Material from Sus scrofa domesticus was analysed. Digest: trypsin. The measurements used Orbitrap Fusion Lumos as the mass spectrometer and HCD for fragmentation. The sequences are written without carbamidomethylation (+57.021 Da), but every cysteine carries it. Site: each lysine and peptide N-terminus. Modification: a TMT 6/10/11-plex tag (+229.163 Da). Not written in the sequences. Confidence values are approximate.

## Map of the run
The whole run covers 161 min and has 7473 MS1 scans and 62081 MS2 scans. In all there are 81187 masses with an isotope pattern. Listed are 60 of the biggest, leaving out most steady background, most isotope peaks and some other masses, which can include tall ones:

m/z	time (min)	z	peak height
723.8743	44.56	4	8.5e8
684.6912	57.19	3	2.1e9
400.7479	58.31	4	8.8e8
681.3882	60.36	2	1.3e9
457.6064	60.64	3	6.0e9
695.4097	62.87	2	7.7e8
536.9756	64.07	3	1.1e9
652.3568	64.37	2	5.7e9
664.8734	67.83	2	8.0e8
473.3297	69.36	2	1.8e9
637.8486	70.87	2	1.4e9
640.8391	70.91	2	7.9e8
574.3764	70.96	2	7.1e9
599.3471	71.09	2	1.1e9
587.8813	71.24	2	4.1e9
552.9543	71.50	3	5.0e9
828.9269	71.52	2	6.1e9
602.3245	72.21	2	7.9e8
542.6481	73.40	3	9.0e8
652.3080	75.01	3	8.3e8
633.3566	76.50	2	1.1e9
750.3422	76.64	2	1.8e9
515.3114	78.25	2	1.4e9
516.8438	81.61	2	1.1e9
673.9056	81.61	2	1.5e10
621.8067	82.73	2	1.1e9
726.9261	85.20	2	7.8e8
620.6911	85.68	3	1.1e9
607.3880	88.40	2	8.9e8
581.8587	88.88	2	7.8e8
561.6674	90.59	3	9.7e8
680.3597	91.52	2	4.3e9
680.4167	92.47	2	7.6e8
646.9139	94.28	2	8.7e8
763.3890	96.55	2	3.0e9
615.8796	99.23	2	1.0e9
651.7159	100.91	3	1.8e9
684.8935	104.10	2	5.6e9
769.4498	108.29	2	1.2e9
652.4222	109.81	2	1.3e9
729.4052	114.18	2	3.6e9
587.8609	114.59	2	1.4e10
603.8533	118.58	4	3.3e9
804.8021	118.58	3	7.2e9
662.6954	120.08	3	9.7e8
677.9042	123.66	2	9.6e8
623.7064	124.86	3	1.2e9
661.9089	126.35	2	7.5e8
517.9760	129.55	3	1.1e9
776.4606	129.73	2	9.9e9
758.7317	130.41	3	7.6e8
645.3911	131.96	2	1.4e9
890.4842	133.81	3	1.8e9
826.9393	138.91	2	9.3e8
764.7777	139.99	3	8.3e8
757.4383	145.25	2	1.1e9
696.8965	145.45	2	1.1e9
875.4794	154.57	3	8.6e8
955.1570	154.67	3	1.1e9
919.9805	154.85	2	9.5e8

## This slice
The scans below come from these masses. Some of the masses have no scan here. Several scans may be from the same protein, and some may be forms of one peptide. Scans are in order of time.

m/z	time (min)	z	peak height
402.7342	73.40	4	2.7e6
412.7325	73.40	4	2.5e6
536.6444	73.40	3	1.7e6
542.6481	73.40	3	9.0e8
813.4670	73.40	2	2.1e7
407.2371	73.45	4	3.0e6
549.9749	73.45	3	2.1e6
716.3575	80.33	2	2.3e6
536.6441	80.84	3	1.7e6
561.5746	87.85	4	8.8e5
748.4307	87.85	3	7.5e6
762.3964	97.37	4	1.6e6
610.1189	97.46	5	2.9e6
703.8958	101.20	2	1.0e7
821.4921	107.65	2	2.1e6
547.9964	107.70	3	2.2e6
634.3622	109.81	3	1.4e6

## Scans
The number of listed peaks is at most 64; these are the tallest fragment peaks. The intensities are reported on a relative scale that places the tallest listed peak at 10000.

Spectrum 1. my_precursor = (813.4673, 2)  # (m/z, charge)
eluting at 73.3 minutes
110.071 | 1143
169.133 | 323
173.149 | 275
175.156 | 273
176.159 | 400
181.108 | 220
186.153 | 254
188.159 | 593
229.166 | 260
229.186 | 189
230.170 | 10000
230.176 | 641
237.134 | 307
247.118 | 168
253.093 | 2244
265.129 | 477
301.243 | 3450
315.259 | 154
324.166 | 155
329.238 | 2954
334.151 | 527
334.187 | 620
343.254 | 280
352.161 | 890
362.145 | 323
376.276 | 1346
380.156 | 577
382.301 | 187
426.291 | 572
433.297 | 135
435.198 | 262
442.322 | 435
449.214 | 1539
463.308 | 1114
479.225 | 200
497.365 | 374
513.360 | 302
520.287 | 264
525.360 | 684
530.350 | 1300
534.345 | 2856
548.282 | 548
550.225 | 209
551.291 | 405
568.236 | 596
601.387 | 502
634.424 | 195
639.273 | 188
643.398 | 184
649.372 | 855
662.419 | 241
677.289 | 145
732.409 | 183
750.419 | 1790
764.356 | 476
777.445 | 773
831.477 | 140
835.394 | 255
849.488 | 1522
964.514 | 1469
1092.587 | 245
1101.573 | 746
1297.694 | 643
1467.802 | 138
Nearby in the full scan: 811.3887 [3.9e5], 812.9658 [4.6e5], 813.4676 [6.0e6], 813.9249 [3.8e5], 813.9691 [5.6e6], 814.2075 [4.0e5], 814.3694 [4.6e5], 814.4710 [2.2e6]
First choice: VPVHDVTDASK 0.99
Fragment annotation: 376.276 y1; 463.308 y2; 534.345 y3; 649.372 y4; 750.419 y5; 849.488 y6; 964.514 y7; 1101.573 y8; 551.291 y8 2+; 1297.694 y10; 329.238 b1; 426.291 b2; 525.360 b3; 662.419 b4; 777.445 b5; 1092.587 b8; 732.409 y5-H2O; 831.477 y6-H2O; 301.243 a1; 497.365 a3; 634.424 a4; 237.134 internal-VH; 253.093 internal-HD; 334.187 internal-PVH; 352.161 internal-VHD; 449.214 internal-PVHD; 548.282 internal-PVHDV; 110.071 imm. H; 230.170 cleaved tag

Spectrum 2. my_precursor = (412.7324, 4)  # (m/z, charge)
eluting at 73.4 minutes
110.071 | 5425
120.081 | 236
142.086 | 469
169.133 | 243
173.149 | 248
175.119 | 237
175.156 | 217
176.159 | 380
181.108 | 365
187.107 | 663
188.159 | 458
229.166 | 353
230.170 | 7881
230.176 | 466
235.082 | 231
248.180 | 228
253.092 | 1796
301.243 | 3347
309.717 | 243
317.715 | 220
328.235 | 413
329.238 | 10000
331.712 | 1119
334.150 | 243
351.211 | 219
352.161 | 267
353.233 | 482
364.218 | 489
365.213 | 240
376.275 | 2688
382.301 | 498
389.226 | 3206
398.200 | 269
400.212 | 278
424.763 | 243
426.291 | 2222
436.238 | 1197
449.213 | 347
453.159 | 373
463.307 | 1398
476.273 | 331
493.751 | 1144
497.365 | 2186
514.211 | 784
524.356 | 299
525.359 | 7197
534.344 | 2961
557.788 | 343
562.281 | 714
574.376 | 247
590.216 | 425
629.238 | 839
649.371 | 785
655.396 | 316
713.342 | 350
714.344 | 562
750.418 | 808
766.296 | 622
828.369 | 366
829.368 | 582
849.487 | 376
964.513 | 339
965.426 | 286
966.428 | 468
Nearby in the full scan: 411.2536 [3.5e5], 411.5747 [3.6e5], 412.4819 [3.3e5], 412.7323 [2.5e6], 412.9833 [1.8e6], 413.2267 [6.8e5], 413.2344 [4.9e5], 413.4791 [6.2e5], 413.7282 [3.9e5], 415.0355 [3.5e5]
Against scan 1, this peptide measures about 21.98 Da heavier. The peaks in common include scan 1's b2, b3, y1, y2, y3, y4, y5 and y6. Shifted by that mass, divided by the ion's charge: that scan's y8 2+ to 562.281.
First choice: VPVHDVTDASK and a sodium ion in place of a proton (+21.982 Da), position not fixed by the fragments 0.90
Fragment annotation: 376.275 y1; 463.307 y2; 534.344 y3; 649.371 y4; 750.418 y5; 849.487 y6; 493.751 y7 2+; 562.281 y8 2+; 329.238 b1; 426.291 b2; 525.359 b3; 331.712 b4 2+; 400.212 b5 2+; 557.788 b8 2+; 301.243 a1; 497.365 a3; 453.159 internal-D[Cation:Na]VTD; 110.071 imm. H; 230.170 cleaved tag

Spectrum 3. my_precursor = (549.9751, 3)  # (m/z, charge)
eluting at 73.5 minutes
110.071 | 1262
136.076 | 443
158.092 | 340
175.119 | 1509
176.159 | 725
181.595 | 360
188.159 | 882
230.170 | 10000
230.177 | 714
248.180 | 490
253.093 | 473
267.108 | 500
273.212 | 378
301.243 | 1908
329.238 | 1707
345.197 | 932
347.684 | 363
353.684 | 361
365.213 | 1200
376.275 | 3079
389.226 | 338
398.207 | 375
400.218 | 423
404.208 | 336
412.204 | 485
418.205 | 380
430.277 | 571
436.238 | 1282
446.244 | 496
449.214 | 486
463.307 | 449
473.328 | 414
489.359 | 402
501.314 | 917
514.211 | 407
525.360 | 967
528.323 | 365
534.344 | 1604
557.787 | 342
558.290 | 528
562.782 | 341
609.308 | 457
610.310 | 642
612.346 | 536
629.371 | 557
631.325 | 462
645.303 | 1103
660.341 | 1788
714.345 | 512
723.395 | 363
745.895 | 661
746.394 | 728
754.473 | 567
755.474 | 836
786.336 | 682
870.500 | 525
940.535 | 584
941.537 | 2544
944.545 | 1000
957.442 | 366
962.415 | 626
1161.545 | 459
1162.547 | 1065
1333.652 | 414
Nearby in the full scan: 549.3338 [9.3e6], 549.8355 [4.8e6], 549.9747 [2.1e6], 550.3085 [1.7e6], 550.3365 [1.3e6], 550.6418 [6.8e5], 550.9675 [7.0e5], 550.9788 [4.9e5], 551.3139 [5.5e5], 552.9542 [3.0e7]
The same neutral mass as scan 2, in a different charge state and at about the same time. A modification may sit on another residue here, which would move the fragments between the two sites. Recurring here: that scan's b1, b3, b8 2+, y1, y2 and y3.
First choice: VPVHDVTDASK, carrying a sodium ion in place of a proton (+21.982 Da) at an undetermined site 0.90
Fragment annotation: 376.275 y1; 463.307 y2; 534.344 y3; 436.238 y6 2+; 660.341 y10 2+; 329.238 b1; 525.360 b3; 389.226 b5 2+; 557.787 b8 2+; 301.243 a1; 449.214 internal-PVHD; 110.071 imm. H; 230.170 cleaved tag

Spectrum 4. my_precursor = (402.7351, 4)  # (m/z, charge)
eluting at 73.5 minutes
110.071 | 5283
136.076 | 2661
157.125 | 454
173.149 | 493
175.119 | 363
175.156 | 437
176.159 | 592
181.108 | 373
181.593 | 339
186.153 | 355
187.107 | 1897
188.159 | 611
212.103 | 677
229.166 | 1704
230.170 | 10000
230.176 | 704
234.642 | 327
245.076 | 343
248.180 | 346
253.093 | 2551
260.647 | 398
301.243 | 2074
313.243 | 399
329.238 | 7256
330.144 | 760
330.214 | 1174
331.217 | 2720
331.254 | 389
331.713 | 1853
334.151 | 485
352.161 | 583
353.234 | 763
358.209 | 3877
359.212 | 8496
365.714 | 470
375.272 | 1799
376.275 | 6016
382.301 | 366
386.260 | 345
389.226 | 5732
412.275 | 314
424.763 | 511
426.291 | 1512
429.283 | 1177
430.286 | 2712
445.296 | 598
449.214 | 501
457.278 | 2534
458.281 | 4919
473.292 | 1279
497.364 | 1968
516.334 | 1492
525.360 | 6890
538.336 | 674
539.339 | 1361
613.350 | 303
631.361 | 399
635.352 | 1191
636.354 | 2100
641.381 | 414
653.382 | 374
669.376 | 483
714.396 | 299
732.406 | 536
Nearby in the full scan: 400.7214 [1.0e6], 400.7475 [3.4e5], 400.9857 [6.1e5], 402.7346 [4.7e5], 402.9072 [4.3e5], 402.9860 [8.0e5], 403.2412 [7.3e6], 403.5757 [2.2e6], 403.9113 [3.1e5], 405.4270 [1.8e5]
Against scan 1, this peptide measures about 18.01 Da lighter. Recurring here: scan 1's b1, b2, b3 and y1. Shifted by that mass: that scan's y2 to 445.296, y3 to 516.334, y4 to 631.361, y5 to 732.406.
First choice: VPVHDVTDAS[Dehydrated]K 0.90
Fragment annotation: 376.275 y1; 445.296 y2; 516.334 y3; 631.361 y4; 732.406 y5; 329.238 b1; 426.291 b2; 525.360 b3; 331.713 b4 2+; 389.226 b5 2+; 613.350 y4-H2O; 714.396 y5-H2O; 301.243 a1; 497.364 a3; 352.161 internal-VHD; 449.214 internal-PVHD; 110.071 imm. H; 230.170 cleaved tag

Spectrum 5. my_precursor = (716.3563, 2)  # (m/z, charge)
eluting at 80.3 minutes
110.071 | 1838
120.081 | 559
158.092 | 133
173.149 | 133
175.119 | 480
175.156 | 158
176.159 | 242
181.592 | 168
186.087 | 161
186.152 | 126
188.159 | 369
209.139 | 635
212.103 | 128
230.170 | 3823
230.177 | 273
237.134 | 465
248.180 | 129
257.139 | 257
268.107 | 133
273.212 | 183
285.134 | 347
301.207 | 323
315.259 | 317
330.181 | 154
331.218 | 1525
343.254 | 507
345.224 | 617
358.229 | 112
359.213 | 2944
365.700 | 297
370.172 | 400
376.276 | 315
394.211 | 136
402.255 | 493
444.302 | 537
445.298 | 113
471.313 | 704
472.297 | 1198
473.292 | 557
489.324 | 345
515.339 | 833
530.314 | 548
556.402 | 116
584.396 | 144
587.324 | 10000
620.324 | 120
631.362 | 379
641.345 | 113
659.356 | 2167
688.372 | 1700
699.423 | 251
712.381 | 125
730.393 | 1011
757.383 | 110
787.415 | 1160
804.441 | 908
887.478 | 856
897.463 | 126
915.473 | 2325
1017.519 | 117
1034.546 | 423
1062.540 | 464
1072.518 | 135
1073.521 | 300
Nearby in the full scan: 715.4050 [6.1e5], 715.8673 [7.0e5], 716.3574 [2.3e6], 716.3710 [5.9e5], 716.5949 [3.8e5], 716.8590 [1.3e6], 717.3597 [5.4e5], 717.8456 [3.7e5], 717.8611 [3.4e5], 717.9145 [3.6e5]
First choice: ATAGEAGQFHVD 0.99
Fragment annotation: 370.172 y3; 301.207 b1; 402.255 b2; 473.292 b3; 530.314 b4; 659.356 b5; 730.393 b6; 787.415 b7; 915.473 b8; 1062.540 b9; 641.345 b5-H2O; 712.381 b6-H2O; 897.463 b8-H2O; 273.212 a1; 445.298 a3; 631.362 a5; 887.478 a8; 1034.546 a9; 110.071 imm. H; 120.081 imm. F; 230.170 cleaved tag

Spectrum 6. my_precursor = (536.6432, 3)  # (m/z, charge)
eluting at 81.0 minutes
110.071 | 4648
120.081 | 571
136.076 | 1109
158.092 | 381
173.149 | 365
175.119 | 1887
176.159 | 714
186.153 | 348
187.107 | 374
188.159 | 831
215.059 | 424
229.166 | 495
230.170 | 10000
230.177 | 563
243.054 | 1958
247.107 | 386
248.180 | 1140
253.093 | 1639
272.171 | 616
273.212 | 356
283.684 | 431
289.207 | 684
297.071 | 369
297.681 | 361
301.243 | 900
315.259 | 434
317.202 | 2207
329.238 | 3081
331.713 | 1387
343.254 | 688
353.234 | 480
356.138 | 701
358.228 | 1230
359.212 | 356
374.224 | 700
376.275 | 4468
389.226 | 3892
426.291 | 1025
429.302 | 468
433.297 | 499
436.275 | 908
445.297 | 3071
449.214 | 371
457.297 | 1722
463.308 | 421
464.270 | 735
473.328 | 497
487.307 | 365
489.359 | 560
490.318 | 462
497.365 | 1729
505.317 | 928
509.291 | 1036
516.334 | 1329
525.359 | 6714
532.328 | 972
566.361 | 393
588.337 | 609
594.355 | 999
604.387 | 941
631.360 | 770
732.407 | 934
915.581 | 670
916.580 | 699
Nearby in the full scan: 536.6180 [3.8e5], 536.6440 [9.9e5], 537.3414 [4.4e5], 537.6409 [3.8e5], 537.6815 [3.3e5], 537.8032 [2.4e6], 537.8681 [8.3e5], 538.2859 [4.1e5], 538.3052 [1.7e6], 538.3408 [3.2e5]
Same neutral mass as scan 4, in a different charge state, but 7 min later. Shared peaks include that scan's b3, b4 2+, b5 2+, y1, y2, y3, y4 and y5.
First choice: VPVHDVTDAS[Dehydrated]K 0.85; else none of these 0.15
Fragment annotation: 376.275 y1; 445.297 y2; 516.334 y3; 631.360 y4; 732.407 y5; 329.238 b1; 426.291 b2; 525.359 b3; 331.713 b4 2+; 389.226 b5 2+; 301.243 a1; 497.365 a3; 253.093 internal-HD; 449.214 internal-PVHD; 110.071 imm. H; 230.170 cleaved tag

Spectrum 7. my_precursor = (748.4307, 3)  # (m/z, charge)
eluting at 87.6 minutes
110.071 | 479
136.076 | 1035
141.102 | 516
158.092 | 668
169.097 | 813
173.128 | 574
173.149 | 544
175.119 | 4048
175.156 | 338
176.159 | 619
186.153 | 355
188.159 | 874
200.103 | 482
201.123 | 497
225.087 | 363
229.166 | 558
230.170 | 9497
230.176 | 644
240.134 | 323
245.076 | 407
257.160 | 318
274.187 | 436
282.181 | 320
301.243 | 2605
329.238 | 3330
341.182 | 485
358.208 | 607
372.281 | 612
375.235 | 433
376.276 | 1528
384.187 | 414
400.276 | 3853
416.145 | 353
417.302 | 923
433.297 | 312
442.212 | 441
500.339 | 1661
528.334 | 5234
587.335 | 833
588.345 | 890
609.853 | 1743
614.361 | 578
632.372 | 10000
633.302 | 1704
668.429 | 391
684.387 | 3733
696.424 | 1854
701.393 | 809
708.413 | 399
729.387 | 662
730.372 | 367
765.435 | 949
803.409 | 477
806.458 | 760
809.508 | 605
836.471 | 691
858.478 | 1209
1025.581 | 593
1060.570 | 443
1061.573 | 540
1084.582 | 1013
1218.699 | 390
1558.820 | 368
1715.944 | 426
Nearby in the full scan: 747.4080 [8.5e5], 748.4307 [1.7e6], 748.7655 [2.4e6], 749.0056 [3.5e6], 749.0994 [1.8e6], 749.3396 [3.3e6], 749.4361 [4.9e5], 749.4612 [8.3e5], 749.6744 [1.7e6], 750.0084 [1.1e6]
First choice: VAQPAITDNKDGTVTVR 0.99
Fragment annotation: 175.119 y1; 274.187 y2; 375.235 y3; 632.372 y6; 1218.699 y9; 609.853 y9 2+; 1715.944 y14; 858.478 y14 2+; 329.238 b1; 400.276 b2; 528.334 b3; 696.424 b5; 809.508 b6; 1025.581 b8; 806.458 b11 2+; 158.092 y1-NH3; 257.160 y2-NH3; 358.208 y3-NH3; 614.361 y6-H2O; 729.387 y7-H2O; 730.372 y7-NH3; 301.243 a1; 372.281 a2; 500.339 a3; 668.429 a5; 141.102 internal-PA-CO; 169.097 internal-PA; 173.128 internal-TV-CO; 200.103 internal-AQ; 201.123 internal-TV; 282.181 internal-PAI; 587.335 internal-DNK; 230.170 cleaved tag

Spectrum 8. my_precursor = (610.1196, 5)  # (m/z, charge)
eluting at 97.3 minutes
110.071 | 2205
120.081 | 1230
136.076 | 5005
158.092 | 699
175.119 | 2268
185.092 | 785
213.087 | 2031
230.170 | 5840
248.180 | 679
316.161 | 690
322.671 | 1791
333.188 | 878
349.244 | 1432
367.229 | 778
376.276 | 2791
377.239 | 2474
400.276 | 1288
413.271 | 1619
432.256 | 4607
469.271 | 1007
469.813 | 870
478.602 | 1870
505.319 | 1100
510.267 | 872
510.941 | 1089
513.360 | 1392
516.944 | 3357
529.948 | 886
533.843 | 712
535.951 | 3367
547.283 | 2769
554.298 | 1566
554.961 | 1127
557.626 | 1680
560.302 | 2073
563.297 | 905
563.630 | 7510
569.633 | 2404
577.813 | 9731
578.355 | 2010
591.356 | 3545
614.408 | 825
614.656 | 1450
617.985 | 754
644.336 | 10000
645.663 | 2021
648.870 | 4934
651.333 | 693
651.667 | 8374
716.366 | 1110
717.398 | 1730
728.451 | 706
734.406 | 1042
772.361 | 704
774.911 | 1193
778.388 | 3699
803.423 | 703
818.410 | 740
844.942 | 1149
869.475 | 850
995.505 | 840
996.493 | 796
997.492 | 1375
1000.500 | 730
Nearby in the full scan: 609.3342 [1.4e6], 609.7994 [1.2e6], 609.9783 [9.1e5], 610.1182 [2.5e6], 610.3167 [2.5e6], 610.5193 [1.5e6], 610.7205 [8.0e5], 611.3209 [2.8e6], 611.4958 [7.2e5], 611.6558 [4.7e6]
First choice: KTHIQDN[Deamidated]HDGTYTVAYVPDVTGR 0.99
Fragment annotation: 175.119 y1; 333.188 y3; 432.256 y4; 547.283 y5; 644.336 y6; 322.671 y6 2+; 413.271 b3 2+; 469.813 b4 2+; 533.843 b5 2+; 591.356 b6 2+; 648.870 b7 2+; 717.398 b8 2+; 478.602 b8 3+; 774.911 b9 2+; 516.944 b9 3+; 803.423 b10 2+; 535.951 b10 3+; 569.633 b11 3+; 158.092 y1-NH3; 316.161 y3-NH3; 844.942 b11-H2O 2+; 185.092 internal-PD-CO; 213.087 internal-PD; 110.071 imm. H; 136.076 imm. Y; 230.170 cleaved tag

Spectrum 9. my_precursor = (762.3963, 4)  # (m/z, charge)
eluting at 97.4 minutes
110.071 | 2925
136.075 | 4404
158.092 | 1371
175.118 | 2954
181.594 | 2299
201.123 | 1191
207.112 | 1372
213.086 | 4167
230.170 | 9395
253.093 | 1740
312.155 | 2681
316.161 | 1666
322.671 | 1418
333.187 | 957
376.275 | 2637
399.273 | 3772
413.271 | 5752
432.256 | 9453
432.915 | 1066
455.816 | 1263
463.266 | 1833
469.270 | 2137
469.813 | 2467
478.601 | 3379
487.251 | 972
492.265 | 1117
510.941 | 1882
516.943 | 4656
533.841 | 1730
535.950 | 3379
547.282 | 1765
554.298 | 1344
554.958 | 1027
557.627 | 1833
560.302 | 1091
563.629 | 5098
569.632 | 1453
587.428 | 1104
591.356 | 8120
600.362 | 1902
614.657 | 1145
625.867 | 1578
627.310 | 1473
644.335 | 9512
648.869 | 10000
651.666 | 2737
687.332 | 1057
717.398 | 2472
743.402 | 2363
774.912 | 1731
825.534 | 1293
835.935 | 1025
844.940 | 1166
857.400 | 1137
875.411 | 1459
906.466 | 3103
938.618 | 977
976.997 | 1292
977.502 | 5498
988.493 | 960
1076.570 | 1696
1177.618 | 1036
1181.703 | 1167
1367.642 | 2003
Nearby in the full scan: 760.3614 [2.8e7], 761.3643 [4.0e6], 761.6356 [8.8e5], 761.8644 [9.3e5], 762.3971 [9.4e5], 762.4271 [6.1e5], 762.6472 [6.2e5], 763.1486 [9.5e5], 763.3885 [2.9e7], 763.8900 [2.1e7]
Same neutral mass as scan 8, in a different charge state and at about the same time. Recurring here: scan 8's b10 3+, b11 3+, y1, y3, y4, y5, y6 and y6 2+.
First choice: KTHIQDN[Deamidated]HDGTYTVAYVPDVTGR 0.99
Fragment annotation: 175.118 y1; 333.187 y3; 432.256 y4; 547.282 y5; 644.335 y6; 322.671 y6 2+; 743.402 y7; 906.466 y8; 977.502 y9; 1076.570 y10; 1177.618 y11; 587.428 b1; 825.534 b3; 413.271 b3 2+; 938.618 b4; 469.813 b4 2+; 533.841 b5 2+; 1181.703 b6; 591.356 b6 2+; 648.869 b7 2+; 432.915 b7 3+; 717.398 b8 2+; 478.601 b8 3+; 774.912 b9 2+; 516.943 b9 3+; 535.950 b10 3+; 569.632 b11 3+; 158.092 y1-NH3; 316.161 y3-NH3; 627.310 y6-NH3; 844.940 b11-H2O 2+; 976.997 b13-H2O 2+; 201.123 internal-TV; 213.086 internal-PD; 253.093 internal-N[Deamidated]H; 312.155 internal-VPD; 110.071 imm. H; 136.075 imm. Y; 230.170 cleaved tag

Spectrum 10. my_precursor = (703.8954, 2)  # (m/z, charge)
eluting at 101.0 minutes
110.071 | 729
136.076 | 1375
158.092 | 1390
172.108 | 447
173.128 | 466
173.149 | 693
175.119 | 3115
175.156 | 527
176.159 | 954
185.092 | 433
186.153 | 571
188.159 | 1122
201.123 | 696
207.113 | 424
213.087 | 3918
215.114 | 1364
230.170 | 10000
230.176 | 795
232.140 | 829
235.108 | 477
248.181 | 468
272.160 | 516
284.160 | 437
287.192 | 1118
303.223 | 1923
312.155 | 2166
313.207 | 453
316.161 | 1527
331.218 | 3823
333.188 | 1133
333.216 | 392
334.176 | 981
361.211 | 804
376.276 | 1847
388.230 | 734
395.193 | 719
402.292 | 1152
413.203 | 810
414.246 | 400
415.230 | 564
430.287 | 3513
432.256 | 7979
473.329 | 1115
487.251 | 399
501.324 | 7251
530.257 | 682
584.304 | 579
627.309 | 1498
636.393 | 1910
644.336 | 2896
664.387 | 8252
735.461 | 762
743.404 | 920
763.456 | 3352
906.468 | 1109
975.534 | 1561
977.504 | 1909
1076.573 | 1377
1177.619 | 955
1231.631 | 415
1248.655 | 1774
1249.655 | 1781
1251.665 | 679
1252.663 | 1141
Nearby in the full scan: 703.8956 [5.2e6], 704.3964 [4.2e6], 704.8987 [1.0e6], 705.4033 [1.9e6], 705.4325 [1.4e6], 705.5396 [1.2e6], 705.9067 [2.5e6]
Compared with scan 9, the neutral mass is about 1639.78 Da lighter. The peaks in common include scan 9's y1, y3, y4, y6, y7, y8, y9 and y10.
First choice: TVAYVPDVTGR 0.99
Fragment annotation: 175.119 y1; 232.140 y2; 333.188 y3; 432.256 y4; 644.336 y6; 743.404 y7; 906.468 y8; 977.504 y9; 1076.573 y10; 331.218 b1; 430.287 b2; 501.324 b3; 664.387 b4; 763.456 b5; 975.534 b7; 158.092 y1-NH3; 215.114 y2-NH3; 316.161 y3-NH3; 414.246 y4-H2O; 415.230 y4-NH3; 530.257 y5-NH3; 627.309 y6-NH3; 303.223 a1; 402.292 a2; 473.329 a3; 636.393 a4; 735.461 a5; 173.128 internal-VT-CO; 185.092 internal-PD-CO; 201.123 internal-VT; 207.113 internal-AY-CO; 213.087 internal-PD; 235.108 internal-AY; 312.155 internal-VPD; 334.176 internal-VAY; 413.203 internal-PDVT; 136.076 imm. Y; 230.170 cleaved tag

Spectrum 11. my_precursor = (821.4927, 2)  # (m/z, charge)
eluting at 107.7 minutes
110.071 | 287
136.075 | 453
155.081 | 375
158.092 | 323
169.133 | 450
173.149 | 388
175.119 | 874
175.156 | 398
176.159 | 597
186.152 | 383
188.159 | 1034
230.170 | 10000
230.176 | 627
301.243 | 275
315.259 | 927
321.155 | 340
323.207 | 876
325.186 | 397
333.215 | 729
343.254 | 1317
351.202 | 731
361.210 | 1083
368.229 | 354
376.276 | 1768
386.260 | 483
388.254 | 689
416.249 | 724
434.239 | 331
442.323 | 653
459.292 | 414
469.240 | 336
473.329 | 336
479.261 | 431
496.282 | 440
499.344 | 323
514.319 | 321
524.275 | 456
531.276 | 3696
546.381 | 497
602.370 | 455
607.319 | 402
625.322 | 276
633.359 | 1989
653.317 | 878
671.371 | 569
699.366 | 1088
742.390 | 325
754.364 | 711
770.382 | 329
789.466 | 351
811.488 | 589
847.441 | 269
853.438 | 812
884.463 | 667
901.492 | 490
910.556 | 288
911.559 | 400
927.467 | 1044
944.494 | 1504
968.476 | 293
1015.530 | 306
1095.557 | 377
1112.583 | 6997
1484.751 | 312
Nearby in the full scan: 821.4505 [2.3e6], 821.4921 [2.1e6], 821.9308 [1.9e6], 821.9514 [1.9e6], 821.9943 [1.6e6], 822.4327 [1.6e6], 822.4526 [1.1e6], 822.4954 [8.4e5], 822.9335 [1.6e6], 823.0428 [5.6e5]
First choice: IVGPSGAVVPCK 0.90
Fragment annotation: 376.276 y1; 633.359 y3; 343.254 b1; 442.323 b2; 499.344 b3; 811.488 b7; 910.556 b8; 315.259 a1; 230.170 cleaved tag
Probable second peptide in the scan: WDPAPGPVQQYR/2 at m/z 821.93, with 175.119 y1; 531.276 b2; 699.366 b4; 847.441 y7; 853.438 b6; 944.494 y8; 1015.530 y9; 1112.583 y10

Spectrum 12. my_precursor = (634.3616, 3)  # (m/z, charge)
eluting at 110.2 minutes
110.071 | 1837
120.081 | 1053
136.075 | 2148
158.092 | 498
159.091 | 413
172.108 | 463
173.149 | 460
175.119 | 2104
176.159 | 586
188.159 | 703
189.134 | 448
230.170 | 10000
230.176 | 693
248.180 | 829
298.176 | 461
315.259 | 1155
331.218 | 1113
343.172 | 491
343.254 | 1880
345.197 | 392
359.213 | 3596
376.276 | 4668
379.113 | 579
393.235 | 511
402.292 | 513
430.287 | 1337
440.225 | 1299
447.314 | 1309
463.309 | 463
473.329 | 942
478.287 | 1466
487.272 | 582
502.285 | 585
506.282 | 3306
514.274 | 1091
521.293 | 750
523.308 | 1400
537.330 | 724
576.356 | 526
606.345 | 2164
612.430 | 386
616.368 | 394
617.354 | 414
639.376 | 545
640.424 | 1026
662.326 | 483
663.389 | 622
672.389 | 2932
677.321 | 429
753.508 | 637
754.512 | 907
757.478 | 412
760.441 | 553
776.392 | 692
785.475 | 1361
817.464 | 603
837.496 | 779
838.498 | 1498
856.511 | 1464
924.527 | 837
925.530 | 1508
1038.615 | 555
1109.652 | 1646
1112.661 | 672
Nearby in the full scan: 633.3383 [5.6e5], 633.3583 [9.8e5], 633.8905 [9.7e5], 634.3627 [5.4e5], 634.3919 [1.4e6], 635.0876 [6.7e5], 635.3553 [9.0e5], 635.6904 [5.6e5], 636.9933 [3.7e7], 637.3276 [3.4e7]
First choice: GTGGLGLAVEGPSEAK 0.99
Fragment annotation: 376.276 y1; 447.314 y2; 576.356 y3; 663.389 y4; 760.441 y5; 817.464 y6; 502.285 b4; 672.389 b6; 785.475 b7; 856.511 b8; 430.287 y2-NH3; 606.345 y10-H2O 2+; 838.498 b8-H2O; 757.478 a7; 230.170 cleaved tag

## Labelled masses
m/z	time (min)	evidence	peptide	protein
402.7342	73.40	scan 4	VPVHDVTDAS[Dehydrated]K	FLNA
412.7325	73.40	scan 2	VPVHDVTDASK and a sodium ion in place of a proton (+21.982 Da), position not fixed by the fragments	FLNA
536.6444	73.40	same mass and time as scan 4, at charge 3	VPVHDVTDAS[Dehydrated]K	FLNA
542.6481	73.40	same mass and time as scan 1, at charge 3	VPVHDVTDASK	FLNA
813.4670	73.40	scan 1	VPVHDVTDASK	FLNA
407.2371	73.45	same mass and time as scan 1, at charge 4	VPVHDVTDASK	FLNA
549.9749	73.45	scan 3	VPVHDVTDASK plus a sodium ion in place of a proton (+21.982 Da), site not determined	FLNA
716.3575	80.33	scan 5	ATAGEAGQFHVD	FLNA
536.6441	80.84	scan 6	VPVHDVTDAS[Dehydrated]K	FLNA
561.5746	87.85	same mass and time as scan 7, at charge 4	VAQPAITDNKDGTVTVR	FLNA
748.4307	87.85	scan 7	VAQPAITDNKDGTVTVR	FLNA
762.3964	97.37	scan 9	KTHIQDN[Deamidated]HDGTYTVAYVPDVTGR	FLNA
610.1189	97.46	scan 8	KTHIQDN[Deamidated]HDGTYTVAYVPDVTGR	FLNA
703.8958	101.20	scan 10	TVAYVPDVTGR	FLNA
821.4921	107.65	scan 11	IVGPSGAVVPCK	FLNA
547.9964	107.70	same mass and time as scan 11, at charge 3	IVGPSGAVVPCK	FLNA
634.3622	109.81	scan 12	GTGGLGLAVEGPSEAK	FLNA

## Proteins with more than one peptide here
- Scans 1, 2, 3, 4, 5, 6, 7, 8, 9, 10, 11 and 12: 7 peptides of Filamin A, alpha (FLNA, A0A0B8RSX6). These scans cover residues 1008-1019, 1173-1184, 1384-1399, 1440-1450, 1593-1615 and 1807-1823 of its 2639 residues.